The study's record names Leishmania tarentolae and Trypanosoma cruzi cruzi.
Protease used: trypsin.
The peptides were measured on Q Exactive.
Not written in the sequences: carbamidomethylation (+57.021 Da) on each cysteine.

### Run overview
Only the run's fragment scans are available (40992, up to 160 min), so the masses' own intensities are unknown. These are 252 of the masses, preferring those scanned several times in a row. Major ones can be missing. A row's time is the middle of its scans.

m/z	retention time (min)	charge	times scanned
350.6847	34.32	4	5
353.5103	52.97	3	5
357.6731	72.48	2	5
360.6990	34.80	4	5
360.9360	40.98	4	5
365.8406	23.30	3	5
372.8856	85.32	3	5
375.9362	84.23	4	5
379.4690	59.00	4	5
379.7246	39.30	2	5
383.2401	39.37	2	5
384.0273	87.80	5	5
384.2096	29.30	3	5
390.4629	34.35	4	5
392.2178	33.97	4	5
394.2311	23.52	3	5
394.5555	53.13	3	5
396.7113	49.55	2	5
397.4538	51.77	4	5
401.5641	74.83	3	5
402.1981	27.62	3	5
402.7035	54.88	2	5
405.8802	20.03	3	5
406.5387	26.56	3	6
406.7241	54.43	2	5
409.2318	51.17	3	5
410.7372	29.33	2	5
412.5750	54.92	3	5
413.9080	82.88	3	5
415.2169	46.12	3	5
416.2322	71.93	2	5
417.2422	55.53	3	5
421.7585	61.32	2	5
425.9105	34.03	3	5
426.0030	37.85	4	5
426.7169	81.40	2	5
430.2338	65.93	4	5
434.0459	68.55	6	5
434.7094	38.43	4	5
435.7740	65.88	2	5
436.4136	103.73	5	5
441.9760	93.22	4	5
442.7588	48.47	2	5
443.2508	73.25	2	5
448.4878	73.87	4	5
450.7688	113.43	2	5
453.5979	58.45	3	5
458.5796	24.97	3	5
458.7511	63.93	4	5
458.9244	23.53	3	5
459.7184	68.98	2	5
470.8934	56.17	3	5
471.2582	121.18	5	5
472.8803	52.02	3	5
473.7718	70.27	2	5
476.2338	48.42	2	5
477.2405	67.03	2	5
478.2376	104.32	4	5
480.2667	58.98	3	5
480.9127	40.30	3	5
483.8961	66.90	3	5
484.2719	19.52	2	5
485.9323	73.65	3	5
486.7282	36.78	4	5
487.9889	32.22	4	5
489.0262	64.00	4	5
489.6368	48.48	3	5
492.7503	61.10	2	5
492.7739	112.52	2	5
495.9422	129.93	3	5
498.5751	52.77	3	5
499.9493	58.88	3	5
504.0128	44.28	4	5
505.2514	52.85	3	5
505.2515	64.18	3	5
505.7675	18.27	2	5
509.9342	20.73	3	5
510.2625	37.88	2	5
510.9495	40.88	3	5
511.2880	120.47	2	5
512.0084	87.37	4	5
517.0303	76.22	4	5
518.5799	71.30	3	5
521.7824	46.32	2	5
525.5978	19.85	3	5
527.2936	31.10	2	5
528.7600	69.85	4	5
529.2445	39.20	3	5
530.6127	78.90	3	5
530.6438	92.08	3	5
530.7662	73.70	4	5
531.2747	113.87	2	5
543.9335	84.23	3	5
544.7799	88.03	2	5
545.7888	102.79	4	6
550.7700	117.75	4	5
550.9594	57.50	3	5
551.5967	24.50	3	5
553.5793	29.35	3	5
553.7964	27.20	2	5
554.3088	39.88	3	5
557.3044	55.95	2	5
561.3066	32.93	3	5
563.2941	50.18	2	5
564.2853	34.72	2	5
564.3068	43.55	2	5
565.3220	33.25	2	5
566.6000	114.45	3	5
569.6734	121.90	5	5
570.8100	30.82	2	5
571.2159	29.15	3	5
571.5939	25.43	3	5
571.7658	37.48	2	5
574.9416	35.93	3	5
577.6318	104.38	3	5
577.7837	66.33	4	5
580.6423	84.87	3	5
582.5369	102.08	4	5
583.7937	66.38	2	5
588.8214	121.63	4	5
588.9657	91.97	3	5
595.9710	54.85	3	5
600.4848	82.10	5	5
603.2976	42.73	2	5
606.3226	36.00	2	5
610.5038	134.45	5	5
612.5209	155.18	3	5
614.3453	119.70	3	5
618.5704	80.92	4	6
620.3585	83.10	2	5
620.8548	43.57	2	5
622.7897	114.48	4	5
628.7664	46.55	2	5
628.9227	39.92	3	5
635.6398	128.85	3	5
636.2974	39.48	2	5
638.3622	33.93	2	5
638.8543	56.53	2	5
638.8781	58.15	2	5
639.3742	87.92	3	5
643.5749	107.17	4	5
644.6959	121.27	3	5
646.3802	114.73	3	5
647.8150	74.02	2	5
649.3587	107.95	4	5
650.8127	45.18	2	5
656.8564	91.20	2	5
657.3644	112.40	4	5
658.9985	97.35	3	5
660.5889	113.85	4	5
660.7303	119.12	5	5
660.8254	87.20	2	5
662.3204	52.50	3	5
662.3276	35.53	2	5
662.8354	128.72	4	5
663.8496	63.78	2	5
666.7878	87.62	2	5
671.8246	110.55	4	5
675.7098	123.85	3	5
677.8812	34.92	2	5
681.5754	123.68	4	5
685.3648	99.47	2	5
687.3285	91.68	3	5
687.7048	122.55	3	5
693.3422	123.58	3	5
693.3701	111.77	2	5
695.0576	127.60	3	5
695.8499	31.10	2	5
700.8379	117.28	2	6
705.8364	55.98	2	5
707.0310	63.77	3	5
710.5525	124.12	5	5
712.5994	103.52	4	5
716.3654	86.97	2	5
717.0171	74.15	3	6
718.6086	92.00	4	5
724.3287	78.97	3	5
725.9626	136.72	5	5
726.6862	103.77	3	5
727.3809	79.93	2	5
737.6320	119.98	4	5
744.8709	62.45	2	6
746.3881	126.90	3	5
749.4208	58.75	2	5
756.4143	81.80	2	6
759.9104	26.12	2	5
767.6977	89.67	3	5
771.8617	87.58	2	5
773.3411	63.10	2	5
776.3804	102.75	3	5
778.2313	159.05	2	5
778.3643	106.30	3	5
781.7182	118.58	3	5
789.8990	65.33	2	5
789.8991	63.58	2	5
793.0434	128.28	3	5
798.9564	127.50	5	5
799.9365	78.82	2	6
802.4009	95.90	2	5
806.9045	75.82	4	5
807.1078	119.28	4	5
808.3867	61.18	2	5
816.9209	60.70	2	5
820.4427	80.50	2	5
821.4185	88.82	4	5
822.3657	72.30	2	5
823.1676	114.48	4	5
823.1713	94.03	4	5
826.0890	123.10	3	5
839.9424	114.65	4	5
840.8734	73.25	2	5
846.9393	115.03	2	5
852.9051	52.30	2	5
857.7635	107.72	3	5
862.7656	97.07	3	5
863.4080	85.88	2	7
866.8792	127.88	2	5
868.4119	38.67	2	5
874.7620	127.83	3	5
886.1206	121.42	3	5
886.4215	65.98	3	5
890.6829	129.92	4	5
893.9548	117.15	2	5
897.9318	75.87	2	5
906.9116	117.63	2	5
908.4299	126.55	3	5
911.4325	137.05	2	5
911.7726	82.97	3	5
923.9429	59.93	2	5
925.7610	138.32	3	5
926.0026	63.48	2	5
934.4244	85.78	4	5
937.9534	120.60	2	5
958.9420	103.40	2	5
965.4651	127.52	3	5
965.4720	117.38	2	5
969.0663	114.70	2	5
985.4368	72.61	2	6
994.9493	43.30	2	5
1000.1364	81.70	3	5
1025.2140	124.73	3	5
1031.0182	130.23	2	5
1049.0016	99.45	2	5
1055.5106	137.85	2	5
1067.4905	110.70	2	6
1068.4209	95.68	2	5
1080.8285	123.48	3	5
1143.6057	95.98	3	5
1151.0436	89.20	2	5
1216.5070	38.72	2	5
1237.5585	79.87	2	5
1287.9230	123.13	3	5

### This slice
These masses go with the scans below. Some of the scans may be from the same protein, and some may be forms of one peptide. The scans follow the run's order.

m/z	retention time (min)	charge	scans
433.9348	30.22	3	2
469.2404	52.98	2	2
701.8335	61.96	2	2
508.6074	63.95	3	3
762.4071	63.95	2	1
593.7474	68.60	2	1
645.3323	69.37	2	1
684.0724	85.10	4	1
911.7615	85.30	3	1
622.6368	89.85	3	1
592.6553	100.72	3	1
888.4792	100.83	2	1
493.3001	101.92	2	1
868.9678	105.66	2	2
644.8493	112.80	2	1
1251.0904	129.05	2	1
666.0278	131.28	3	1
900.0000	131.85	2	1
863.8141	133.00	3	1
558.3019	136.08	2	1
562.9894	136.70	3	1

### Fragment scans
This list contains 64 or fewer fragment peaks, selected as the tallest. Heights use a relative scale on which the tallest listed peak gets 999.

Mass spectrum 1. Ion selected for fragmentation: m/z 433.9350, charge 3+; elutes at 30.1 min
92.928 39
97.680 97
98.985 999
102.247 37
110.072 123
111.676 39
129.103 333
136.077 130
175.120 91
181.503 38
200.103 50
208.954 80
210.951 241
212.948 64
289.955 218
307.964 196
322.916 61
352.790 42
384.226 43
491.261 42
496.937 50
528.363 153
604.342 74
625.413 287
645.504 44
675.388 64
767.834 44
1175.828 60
Peak annotations: no assignments
Best hit: no reliable match

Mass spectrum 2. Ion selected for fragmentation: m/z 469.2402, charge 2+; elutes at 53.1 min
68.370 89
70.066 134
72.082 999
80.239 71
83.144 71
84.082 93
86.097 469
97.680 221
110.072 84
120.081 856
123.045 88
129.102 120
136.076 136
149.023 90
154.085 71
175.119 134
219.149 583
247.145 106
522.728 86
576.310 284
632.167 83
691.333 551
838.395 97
Peak annotations: no assignments
Best hit: not identified

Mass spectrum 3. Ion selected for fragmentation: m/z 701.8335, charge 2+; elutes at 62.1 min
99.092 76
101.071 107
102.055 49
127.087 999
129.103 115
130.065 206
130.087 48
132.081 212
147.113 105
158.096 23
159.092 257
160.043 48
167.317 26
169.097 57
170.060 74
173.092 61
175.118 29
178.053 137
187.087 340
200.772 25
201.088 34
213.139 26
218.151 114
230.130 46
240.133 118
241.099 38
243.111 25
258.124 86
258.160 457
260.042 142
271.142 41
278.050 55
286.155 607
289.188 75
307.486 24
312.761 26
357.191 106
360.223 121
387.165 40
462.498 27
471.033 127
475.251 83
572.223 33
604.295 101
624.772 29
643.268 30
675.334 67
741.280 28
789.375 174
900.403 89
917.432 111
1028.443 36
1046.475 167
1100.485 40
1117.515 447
Peak annotations: 147.113 = y1, 218.151 = y2, 289.188 = y3, 360.223 = y4, 475.251 = y5, 604.295 = y6, 675.334 = y7, 789.375 = y8, 917.432 = y9, 1046.475 = y10, 1117.515 = y11, 286.155 = b2, 357.191 = b3, 129.103 = y1-18, 130.087 = y1-17, 900.403 = y9-17, 1100.485 = y11-17, 258.160 = a2, 173.092 = internal-AE-28, 201.088 = internal-AE, 230.130 = internal-WA-28, 243.111 = internal-QN, 258.124 = internal-WA, 387.165 = internal-WAE, 101.071 = Imm-Q, 102.055 = Imm-E, 159.092 = Imm-W
Best hit: VWAEQNAEDAAAK
Est. probability: 0.99
From: carbonic anhydrase (LtaPh_0605600, A0A640K967)

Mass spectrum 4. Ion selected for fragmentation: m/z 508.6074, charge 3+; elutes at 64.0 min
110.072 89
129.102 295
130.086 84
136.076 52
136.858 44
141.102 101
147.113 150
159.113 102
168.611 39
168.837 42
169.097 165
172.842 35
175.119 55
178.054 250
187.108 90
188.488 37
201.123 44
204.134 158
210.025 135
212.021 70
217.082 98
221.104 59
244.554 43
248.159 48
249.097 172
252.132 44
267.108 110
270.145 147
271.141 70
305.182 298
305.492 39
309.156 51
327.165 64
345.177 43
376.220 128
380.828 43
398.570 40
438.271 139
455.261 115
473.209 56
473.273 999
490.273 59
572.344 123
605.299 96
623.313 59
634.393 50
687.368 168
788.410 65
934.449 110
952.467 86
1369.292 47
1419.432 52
Peak annotations: 147.113 = y1, 204.134 = y2, 305.182 = y3, 376.220 = y4, 473.273 = y5, 572.344 = y6, 687.368 = y7, 788.410 = y8, 267.108 = b2, 623.313 = b5, 952.467 = b8, 129.102 = y1-18, 130.086 = y1-17, 187.108 = y2-17, 455.261 = y5-18, 249.097 = b2-18, 490.273 = b4-18, 605.299 = b5-18, 141.102 = internal-PA-28, 169.097 = internal-PA, 217.082 = internal-TD, 252.132 = internal-PAT-18, 270.145 = internal-PAT, 327.165 = internal-PATG, 110.072 = Imm-H
Best hit: EHKLDLTDVPATGK
Est. probability: 0.99
From: Dihydrolipoamide acetyltransferase component of pyruvate dehydrogenase complex (LtaPh_0501900, A0A640K9E7)

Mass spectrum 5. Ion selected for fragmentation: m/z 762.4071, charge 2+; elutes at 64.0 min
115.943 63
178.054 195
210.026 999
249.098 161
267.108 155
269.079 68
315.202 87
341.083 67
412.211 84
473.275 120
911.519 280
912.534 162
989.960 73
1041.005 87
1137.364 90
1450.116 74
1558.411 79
Peak annotations: 473.275 = y5, 267.108 = b2, 249.098 = b2-18
Best hit: EHKLDLTDVPATGK
Est. probability: 0.60
Competing matches: something else, 0.40
From: Dihydrolipoamide acetyltransferase component of pyruvate dehydrogenase complex (LtaPh_0501900, A0A640K9E7), if the peptide is right

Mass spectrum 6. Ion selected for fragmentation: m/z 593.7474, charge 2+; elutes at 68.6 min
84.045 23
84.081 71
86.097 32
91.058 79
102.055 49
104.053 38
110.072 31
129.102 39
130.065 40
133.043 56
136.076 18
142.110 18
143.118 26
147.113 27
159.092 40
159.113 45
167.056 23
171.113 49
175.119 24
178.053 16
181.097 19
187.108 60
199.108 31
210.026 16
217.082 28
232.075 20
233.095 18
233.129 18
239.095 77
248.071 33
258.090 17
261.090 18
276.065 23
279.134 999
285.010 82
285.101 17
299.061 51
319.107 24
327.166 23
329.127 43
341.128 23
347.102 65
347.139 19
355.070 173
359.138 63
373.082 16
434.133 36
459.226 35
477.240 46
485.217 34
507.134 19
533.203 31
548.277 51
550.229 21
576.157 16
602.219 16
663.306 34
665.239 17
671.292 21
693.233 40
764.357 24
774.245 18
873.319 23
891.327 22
Peak annotations: 147.113 = y1, 129.102 = y1-18, 891.327 = b9-18, 84.081 = Imm-K-17, 104.053 = Imm-M, 133.043 = Imm-C(cam)
Best hit: TCSPFDGSGMK
Est. probability: 0.30
Competing matches: something else, 0.70
From: NADH-cytochrome b5 reductase (C4B63_46g107, A0A2V2V415, Trypanosoma cruzi), if the peptide is right

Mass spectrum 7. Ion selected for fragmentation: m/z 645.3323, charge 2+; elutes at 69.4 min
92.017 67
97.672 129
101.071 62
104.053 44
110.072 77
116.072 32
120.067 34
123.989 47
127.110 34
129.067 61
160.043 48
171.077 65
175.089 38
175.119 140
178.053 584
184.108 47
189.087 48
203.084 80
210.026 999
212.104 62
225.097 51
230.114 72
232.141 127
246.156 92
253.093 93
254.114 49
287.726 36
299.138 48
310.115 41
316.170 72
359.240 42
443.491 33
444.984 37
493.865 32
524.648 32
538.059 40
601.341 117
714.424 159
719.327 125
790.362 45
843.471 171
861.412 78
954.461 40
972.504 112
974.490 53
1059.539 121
Peak annotations: 175.119 = y1, 246.156 = y2, 359.240 = y3, 601.341 = y5, 714.424 = y6, 843.471 = y7, 972.504 = y8, 1059.539 = y9, 129.067 = b2, 230.114 = b3, 212.104 = b3-18, 299.138 = b4-18, 101.071 = a2
Best hit: GATSEEINQLAR at M+1
Est. probability: 0.90
From: Trichohyalin (LtaPh_2210000, A0A640KG94)

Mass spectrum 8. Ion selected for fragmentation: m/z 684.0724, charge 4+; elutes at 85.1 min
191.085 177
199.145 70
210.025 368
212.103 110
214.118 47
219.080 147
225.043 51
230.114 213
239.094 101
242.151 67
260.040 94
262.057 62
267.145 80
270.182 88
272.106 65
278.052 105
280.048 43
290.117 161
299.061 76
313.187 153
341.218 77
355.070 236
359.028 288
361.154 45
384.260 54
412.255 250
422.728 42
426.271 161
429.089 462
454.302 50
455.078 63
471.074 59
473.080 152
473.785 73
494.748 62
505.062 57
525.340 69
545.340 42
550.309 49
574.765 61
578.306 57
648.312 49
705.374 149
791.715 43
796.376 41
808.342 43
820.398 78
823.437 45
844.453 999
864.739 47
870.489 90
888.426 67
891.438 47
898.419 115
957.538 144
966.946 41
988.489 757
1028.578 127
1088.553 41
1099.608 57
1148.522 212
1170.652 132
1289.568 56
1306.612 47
Peak annotations: 545.340 = y5, 705.374 = y6, 820.398 = y7, 891.438 = y8, 988.489 = y9, 494.748 = y9^2+, 1148.522 = y10, 574.765 = y10^2+, 898.419 = y16^2+, 966.946 = y17^2+, 791.715 = y21^3+, 230.114 = b3, 361.154 = b4, 212.103 = b3-18, 272.106 = internal-ASM-18, 290.117 = internal-ASM, 313.187 = internal-ALQ, 648.312 = internal-PDINAH
Best hit: AASMALQQHPDINAHCPADCSALVR
Est. probability: 0.90
From: Dihydrolipoamide acetyltransferase component of pyruvate dehydrogenase complex (LtaPh_0501900, A0A640K9E7)

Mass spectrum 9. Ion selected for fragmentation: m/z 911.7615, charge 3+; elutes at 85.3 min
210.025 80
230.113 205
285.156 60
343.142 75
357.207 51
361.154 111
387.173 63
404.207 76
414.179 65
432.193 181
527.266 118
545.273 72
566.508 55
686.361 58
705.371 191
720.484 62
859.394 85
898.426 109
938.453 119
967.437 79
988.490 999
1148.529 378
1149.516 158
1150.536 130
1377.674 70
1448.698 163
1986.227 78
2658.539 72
Same neutral mass as scan 8, in a different charge state and at about the same time. Shared peaks include that scan's b3, b4, y6, y9, y10 and y16^2+.
Peak annotations: 705.371 = y6, 988.490 = y9, 1148.529 = y10, 898.426 = y16^2+, 230.113 = b3, 361.154 = b4, 432.193 = b5, 545.273 = b6, 938.453 = b9, 1150.536 = b11, 1377.674 = b13, 1448.698 = b14, 343.142 = b4-18, 414.179 = b5-18, 527.266 = b6-18
Best hit: AASMALQQHPDINAHCPADCSALVR
Est. probability: 0.90
From: Dihydrolipoamide acetyltransferase component of pyruvate dehydrogenase complex (LtaPh_0501900, A0A640K9E7)

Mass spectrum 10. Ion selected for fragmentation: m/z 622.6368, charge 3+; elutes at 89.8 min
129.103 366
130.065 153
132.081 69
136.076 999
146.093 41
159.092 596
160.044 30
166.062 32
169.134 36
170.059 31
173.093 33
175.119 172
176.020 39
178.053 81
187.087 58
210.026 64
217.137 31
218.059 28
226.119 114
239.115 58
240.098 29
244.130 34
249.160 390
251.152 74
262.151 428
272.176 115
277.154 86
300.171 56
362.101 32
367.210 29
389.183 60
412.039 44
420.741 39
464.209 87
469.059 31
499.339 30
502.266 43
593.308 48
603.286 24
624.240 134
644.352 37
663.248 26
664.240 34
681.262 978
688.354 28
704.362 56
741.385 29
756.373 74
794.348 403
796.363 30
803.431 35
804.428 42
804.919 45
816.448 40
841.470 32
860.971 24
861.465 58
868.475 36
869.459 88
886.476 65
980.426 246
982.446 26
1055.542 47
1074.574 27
Peak annotations: 175.119 = y1, 262.151 = y2, 464.209 = y4, 624.240 = y5, 681.262 = y6, 794.348 = y7, 980.426 = y8, 886.476 = b7, 663.248 = y6-18, 664.240 = y6-17, 239.115 = b2-18, 240.098 = b2-17, 367.210 = b3-18, 593.308 = b5-17, 756.373 = b6-17, 868.475 = b7-18, 869.459 = b7-17, 218.059 = internal-GC, 226.119 = internal-PQ, 249.160 = internal-YL-28, 272.176 = internal-LW-28, 277.154 = internal-YL, 300.171 = internal-LW, 389.183 = internal-PQY, 502.266 = internal-PQYL, 136.076 = Imm-Y, 159.092 = Imm-W
Best hit: QQKPQYLWIGCSDSR
Est. probability: 0.99
From: carbonic anhydrase (LtaPh_0605600, A0A640K967)

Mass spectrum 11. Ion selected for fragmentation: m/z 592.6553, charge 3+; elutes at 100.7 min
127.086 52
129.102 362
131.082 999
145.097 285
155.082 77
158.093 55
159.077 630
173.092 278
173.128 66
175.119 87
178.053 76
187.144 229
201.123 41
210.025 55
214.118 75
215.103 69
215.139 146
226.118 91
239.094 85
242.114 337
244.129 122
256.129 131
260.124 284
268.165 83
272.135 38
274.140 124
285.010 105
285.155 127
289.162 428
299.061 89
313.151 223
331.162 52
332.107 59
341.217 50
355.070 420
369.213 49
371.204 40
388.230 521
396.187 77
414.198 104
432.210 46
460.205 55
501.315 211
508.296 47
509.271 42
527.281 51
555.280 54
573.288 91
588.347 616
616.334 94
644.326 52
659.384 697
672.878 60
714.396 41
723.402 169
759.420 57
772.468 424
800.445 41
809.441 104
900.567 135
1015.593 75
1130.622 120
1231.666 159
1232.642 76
Peak annotations: 175.119 = y1, 289.162 = y3, 388.230 = y4, 501.315 = y5, 588.347 = y6, 659.384 = y7, 772.468 = y8, 900.567 = y9, 1015.593 = y10, 508.296 = y10^2+, 1130.622 = y11, 1231.666 = y12, 616.334 = y12^2+, 672.878 = y13^2+, 723.402 = y14^2+, 809.441 = y16^2+, 159.077 = b2, 260.124 = b3, 331.162 = b4, 432.210 = b5, 158.093 = y1-17, 272.135 = y3-17, 371.204 = y4-17, 714.396 = y14-18^2+, 800.445 = y16-18^2+, 242.114 = b3-18, 313.151 = b4-18, 414.198 = b5-18, 527.281 = b6-18, 131.082 = a2, 145.097 = internal-AT-28, 155.082 = internal-AT-18, 173.092 = internal-AT, 173.128 = internal-SI-28, 187.144 = internal-TL-28, 201.123 = internal-SI, 214.118 = internal-VGG, 215.139 = internal-TL, 244.129 = internal-DK, 256.129 = internal-TAT-18, 274.140 = internal-TAT, 332.107 = internal-TDD, 460.205 = internal-TDDK
Best hit: SATATLTDDKLASIVGGR
Est. probability: 0.99
From: carbonic anhydrase (LtaPh_0605600, A0A640K967)

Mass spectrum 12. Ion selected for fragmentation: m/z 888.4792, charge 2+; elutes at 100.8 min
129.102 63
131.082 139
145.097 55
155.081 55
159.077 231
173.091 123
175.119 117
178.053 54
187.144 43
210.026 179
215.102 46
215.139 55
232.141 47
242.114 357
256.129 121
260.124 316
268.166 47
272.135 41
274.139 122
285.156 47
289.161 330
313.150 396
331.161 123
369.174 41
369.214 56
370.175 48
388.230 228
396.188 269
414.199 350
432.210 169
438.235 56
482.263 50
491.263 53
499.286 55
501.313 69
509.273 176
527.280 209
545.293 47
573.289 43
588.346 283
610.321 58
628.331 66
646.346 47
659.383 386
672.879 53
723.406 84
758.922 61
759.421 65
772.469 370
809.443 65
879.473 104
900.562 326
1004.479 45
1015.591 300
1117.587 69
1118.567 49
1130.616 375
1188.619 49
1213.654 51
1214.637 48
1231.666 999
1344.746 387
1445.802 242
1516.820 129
Same neutral mass as scan 11, in a different charge state and at about the same time. Shared peaks include that scan's y8, y9, y10, y11, y12, y13^2+, y14^2+ and y16^2+.
Peak annotations: 175.119 = y1, 232.141 = y2, 289.161 = y3, 388.230 = y4, 501.313 = y5, 588.346 = y6, 659.383 = y7, 772.469 = y8, 900.562 = y9, 1015.591 = y10, 1130.616 = y11, 1231.666 = y12, 1344.746 = y13, 672.879 = y13^2+, 1445.802 = y14, 723.406 = y14^2+, 1516.820 = y15, 758.922 = y15^2+, 809.443 = y16^2+, 159.077 = b2, 260.124 = b3, 331.161 = b4, 432.210 = b5, 545.293 = b6, 646.346 = b7, 1188.619 = b12, 272.135 = y3-17, 1213.654 = y12-18, 1214.637 = y12-17, 242.114 = b3-18, 313.150 = b4-18, 414.199 = b5-18, 527.280 = b6-18, 628.331 = b7-18, 131.082 = a2, 879.473 = precursor-18^2+, 145.097 = internal-AT-28, 155.081 = internal-AT-18, 173.091 = internal-AT, 187.144 = internal-TL-28, 215.139 = internal-TL, 256.129 = internal-TAT-18, 274.139 = internal-TAT, 759.421 = y15^2+ iso1
Best hit: SATATLTDDKLASIVGGR
Est. probability: 0.99
From: carbonic anhydrase (LtaPh_0605600, A0A640K967)

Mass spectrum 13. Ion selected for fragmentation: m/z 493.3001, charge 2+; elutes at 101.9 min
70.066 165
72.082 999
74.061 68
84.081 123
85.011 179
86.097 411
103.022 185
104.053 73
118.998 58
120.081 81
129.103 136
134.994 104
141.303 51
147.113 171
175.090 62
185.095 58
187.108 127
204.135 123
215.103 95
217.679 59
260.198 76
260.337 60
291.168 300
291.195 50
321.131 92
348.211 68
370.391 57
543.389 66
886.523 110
Peak annotations: 147.113 = y1, 260.198 = y2, 543.389 = y5, 886.523 = y8, 215.103 = b2, 129.103 = y1-18, 187.108 = a2, 72.082 = Imm-V, 84.081 = Imm-K-17, 86.097 = Imm-L/I
Best hit: VDEVGLLLK
Est. probability: 0.99
From: Uncharacterized protein (LtaPh_0501201, A0A640K9T8)

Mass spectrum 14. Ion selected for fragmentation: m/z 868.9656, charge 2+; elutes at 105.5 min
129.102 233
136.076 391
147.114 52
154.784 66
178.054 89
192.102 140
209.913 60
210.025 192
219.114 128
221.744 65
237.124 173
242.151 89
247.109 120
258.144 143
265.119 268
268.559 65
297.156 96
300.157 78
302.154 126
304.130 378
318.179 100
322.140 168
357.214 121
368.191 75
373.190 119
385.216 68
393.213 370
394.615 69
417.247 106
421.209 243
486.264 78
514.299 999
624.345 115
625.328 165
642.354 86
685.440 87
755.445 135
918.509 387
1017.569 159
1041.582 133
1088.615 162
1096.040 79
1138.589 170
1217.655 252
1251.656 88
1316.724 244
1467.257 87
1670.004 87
Peak annotations: 147.114 = y1, 417.247 = y5, 514.299 = y6, 642.354 = y7, 755.445 = y8, 918.509 = y9, 1017.569 = y10, 1088.615 = y11, 1217.655 = y12, 1316.724 = y13, 265.119 = b2, 322.140 = b3, 421.209 = b4, 129.102 = y1-18, 625.328 = y7-17, 247.109 = b2-18, 304.130 = b3-18, 237.124 = a2, 393.213 = a4, 242.151 = internal-LQ, 258.144 = internal-TGV, 297.156 = internal-PGAA, 300.157 = internal-VEA, 357.214 = internal-TGVV, 368.191 = internal-PGAAA, 136.076 = Imm-Y
Best hit: YTGVVEAVYLQPGAAAK
Est. probability: 0.99
From: Dihydrolipoamide acetyltransferase component of pyruvate dehydrogenase complex (LtaPh_0501900, A0A640K9E7)

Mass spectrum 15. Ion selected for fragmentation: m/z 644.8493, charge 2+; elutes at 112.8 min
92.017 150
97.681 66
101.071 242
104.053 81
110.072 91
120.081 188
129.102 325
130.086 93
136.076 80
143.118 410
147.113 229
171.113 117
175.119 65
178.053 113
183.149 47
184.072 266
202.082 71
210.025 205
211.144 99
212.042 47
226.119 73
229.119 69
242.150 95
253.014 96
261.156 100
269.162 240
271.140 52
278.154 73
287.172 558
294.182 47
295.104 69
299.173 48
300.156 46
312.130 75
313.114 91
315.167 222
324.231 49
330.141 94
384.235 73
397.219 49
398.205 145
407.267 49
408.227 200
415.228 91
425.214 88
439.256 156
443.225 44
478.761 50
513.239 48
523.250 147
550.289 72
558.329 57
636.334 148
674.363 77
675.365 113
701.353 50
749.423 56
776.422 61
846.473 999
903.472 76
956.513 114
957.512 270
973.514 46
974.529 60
Peak annotations: 147.113 = y1, 261.156 = y2, 408.227 = y3, 523.250 = y4, 636.334 = y5, 749.423 = y6, 846.473 = y7, 974.529 = y8, 202.082 = b3, 315.167 = b4, 443.225 = b5, 129.102 = y1-18, 130.086 = y1-17, 415.228 = y7-17^2+, 956.513 = y8-18, 957.512 = y8-17, 478.761 = y8-18^2+, 184.072 = b3-18, 425.214 = b5-18, 287.172 = a4, 143.118 = internal-GI-28, 171.113 = internal-GI, 183.149 = internal-PL-28, 211.144 = internal-PL, 226.119 = internal-QP, 229.119 = internal-LD, 242.150 = internal-IQ, 299.173 = internal-GIQ, 439.256 = internal-PLLD, 101.071 = Imm-Q, 120.081 = Imm-F
Best hit: GSGIQPLLDFNK
Est. probability: 0.99
From: carbonic anhydrase (LtaPh_0605600, A0A640K967)

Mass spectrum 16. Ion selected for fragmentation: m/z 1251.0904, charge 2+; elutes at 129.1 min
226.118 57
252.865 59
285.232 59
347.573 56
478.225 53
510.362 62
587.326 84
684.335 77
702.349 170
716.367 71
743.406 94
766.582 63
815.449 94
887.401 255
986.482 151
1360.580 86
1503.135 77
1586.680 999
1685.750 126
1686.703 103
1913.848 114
Peak annotations: 887.401 = y8, 986.482 = y9, 1360.580 = y13, 1586.680 = y15, 1685.750 = y16, 1913.848 = y18, 587.326 = b6, 702.349 = b7, 815.449 = b8, 226.118 = b3-18, 684.335 = b7-18
Best hit: VGSVMLDIVPEGSDDVPEAASPCR at M+1
Est. probability: 0.90
From: Dihydrolipoamide acetyltransferase component of pyruvate dehydrogenase complex (LtaPh_0501900, A0A640K9E7)

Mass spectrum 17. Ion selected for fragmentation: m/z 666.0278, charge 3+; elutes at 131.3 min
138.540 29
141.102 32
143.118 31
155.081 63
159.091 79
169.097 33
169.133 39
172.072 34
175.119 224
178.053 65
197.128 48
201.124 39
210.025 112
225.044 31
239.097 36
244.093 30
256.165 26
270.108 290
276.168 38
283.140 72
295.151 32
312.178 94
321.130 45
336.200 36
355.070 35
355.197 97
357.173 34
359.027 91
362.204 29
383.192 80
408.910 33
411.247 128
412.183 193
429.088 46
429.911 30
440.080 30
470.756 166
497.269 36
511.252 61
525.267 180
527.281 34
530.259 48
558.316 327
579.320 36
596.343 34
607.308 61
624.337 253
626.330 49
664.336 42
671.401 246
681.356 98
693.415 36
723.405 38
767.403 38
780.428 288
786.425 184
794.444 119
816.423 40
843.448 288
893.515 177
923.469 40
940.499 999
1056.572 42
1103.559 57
Peak annotations: 175.119 = y1, 312.178 = y2, 411.247 = y3, 558.316 = y4, 671.401 = y5, 336.200 = y5^2+, 786.425 = y6, 843.448 = y7, 940.499 = y8, 470.756 = y8^2+, 1103.559 = y9, 197.128 = b2, 511.252 = b5, 624.337 = b6, 723.405 = b7, 780.428 = b8, 893.515 = b9, 1056.572 = b10, 295.151 = y2-17, 923.469 = y8-17, 607.308 = b6-17, 169.133 = a2, 596.343 = a6, 141.102 = internal-PA-28, 155.081 = internal-PG, 169.097 = internal-PA, 244.093 = internal-NE, 270.108 = internal-PGD, 283.140 = internal-PAN, 383.192 = internal-PGDI, 412.183 = internal-PANE, 525.267 = internal-PANEI, 530.259 = internal-PGDIF
Best hit: VPANEIVGLYPGDIFVHR
Est. probability: 0.98
From: carbonic anhydrase (LtaPh_0605600, A0A640K967)

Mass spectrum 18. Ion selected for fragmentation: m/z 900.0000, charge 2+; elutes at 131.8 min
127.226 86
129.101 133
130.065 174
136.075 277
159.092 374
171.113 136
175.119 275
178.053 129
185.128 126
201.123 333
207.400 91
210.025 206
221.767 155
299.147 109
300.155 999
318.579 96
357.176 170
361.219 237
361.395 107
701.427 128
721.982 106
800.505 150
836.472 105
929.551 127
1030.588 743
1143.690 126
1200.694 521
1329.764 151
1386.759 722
Peak annotations: 175.119 = y1, 361.219 = y3, 701.427 = y6, 800.505 = y7, 1030.588 = y9, 1200.694 = y11, 1386.759 = y13, 185.128 = b2, 300.155 = b3, 171.113 = internal-IG, 201.123 = internal-LS, 357.176 = internal-EVQ
Best hit: LADIGEGITEVQVLSVR
Est. probability: 0.99
From: Dihydrolipoamide acetyltransferase component of pyruvate dehydrogenase complex (LtaPh_0501900, A0A640K9E7)

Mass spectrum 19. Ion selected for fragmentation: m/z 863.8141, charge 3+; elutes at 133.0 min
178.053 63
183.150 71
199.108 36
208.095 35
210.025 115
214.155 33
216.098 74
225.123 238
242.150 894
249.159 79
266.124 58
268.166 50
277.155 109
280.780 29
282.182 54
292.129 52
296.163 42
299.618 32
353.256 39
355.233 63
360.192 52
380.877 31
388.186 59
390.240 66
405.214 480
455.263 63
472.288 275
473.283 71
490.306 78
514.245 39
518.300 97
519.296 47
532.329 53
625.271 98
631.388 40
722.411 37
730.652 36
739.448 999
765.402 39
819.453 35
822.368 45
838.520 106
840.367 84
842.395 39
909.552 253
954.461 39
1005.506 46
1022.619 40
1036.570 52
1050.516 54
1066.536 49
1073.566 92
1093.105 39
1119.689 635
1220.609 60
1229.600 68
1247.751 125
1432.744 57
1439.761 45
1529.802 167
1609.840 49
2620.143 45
Peak annotations: 472.288 = y4, 739.448 = y7, 838.520 = y8, 909.552 = y9, 1119.689 = y11, 1247.751 = y12, 1036.570 = y19^2+, 1093.105 = y20^2+, 242.150 = b2, 405.214 = b3, 518.300 = b4, 631.388 = b5, 455.263 = y4-17, 225.123 = b2-17, 388.186 = b3-17, 1073.566 = b9-17, 214.155 = a2, 490.306 = a4, 199.108 = internal-TP, 216.098 = internal-NT, 249.159 = internal-YL-28, 266.124 = internal-HQ, 268.166 = internal-AVP, 277.155 = internal-YL, 282.182 = internal-PIA, 292.129 = internal-QY, 390.240 = internal-YLL, 625.271 = internal-PFDHQ
Best hit: LQYLLNTPFDHQPIAVPAVPTVR
Est. probability: 0.99
From: Uncharacterized protein (LtaPh_0501201, A0A640K9T8)

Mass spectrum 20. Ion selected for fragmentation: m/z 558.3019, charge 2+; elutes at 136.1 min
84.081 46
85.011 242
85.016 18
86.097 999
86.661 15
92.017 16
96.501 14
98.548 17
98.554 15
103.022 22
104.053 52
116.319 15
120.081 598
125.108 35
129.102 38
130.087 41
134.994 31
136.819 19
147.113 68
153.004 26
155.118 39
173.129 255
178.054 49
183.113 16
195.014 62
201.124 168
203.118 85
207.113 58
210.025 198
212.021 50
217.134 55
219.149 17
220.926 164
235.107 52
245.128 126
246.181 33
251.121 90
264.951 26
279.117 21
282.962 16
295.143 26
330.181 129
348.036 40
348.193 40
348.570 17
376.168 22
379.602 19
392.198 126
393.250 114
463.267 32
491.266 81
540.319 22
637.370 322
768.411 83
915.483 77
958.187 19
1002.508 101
Peak annotations: 147.113 = y1, 246.181 = y2, 393.250 = y3, 540.319 = y4, 637.370 = y5, 768.411 = y6, 915.483 = y7, 1002.508 = y8, 201.124 = b2, 348.193 = b3, 129.102 = y1-18, 130.087 = y1-17, 183.113 = b2-18, 330.181 = b3-18, 173.129 = a2, 207.113 = internal-SF-28, 217.134 = internal-PF-28, 235.107 = internal-SF, 245.128 = internal-PF, 251.121 = internal-FM-28, 279.117 = internal-FM, 295.143 = internal-FF, 376.168 = internal-FMP, 392.198 = internal-PFF, 491.266 = internal-PFFV, 84.081 = Imm-K-17, 86.097 = Imm-L/I, 104.053 = Imm-M, 120.081 = Imm-F
Best hit: LSFMPFFVK
Est. probability: 0.99
From: Dihydrolipoamide acetyltransferase component of pyruvate dehydrogenase complex (LtaPh_0501900, A0A640K9E7)

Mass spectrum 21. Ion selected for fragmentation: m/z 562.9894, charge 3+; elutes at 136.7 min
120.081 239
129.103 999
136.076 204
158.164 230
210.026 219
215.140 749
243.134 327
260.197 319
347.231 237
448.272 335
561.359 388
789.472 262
Peak annotations: 260.197 = y2, 347.231 = y3, 448.272 = y4, 561.359 = y5, 789.472 = y7, 243.134 = b2, 129.103 = y1-18, 215.140 = a2
Best hit: LEDVKEIADILTSLK
Est. probability: 0.90
From: Uncharacterized protein (LtaPh_3021500, A0A640KTF1)

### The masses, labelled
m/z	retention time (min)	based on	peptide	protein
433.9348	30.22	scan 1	not assigned	-
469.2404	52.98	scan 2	not assigned	-
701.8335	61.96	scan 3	VWAEQNAEDAAAK	carbonic anhydrase (A0A640K967)
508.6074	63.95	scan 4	EHKLDLTDVPATGK	Dihydrolipoamide acetyltransferase component of pyruvate dehydrogenase complex (A0A640K9E7)
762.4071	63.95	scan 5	EHKLDLTDVPATGK (uncertain)	Dihydrolipoamide acetyltransferase component of pyruvate dehydrogenase complex (A0A640K9E7), if the peptide is right
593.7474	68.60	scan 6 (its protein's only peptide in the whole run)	TCSPFDGSGMK (only a guess)	NADH-cytochrome b5 reductase (A0A2V2V415), if the peptide is right (rests on one peptide)
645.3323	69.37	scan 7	GATSEEINQLAR at M+1	Trichohyalin (A0A640KG94)
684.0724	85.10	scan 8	AASMALQQHPDINAHCPADCSALVR	Dihydrolipoamide acetyltransferase component of pyruvate dehydrogenase complex (A0A640K9E7)
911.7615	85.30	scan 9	AASMALQQHPDINAHCPADCSALVR	Dihydrolipoamide acetyltransferase component of pyruvate dehydrogenase complex (A0A640K9E7)
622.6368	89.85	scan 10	QQKPQYLWIGCSDSR	carbonic anhydrase (A0A640K967)
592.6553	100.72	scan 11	SATATLTDDKLASIVGGR	carbonic anhydrase (A0A640K967)
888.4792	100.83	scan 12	SATATLTDDKLASIVGGR	carbonic anhydrase (A0A640K967)
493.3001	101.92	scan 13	VDEVGLLLK	Uncharacterized protein (A0A640K9T8)
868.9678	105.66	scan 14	YTGVVEAVYLQPGAAAK	Dihydrolipoamide acetyltransferase component of pyruvate dehydrogenase complex (A0A640K9E7)
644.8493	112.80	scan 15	GSGIQPLLDFNK	carbonic anhydrase (A0A640K967)
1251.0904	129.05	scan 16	VGSVMLDIVPEGSDDVPEAASPCR at M+1	Dihydrolipoamide acetyltransferase component of pyruvate dehydrogenase complex (A0A640K9E7)
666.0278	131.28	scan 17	VPANEIVGLYPGDIFVHR	carbonic anhydrase (A0A640K967)
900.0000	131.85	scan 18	LADIGEGITEVQVLSVR	Dihydrolipoamide acetyltransferase component of pyruvate dehydrogenase complex (A0A640K9E7)
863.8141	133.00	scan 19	LQYLLNTPFDHQPIAVPAVPTVR	Uncharacterized protein (A0A640K9T8)
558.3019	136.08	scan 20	LSFMPFFVK	Dihydrolipoamide acetyltransferase component of pyruvate dehydrogenase complex (A0A640K9E7)
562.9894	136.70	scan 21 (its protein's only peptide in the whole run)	LEDVKEIADILTSLK	Uncharacterized protein (A0A640KTF1) (rests on one peptide)

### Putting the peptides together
- Scans 3, 10, 11, 12, 15 and 17: 5 peptides of carbonic anhydrase (LtaPh_0605600, A0A640K967). These scans cover residues 119-136, 149-160, 180-212 and 316-328 of its 386 residues.
- Scans 4, 8, 9, 14, 16, 18 and 20: 6 peptides of Dihydrolipoamide acetyltransferase component of pyruvate dehydrogenase complex (LtaPh_0501900, A0A640K9E7). These scans cover residues 52-68, 97-137, 180-193 and 302-335 of its 479 residues. Scan 5 may belong here too.
- Scans 13 and 19: 2 peptides of Uncharacterized protein (LtaPh_0501201, A0A640K9T8). These scans cover residues 9-31 and 47-55 of its 123 residues.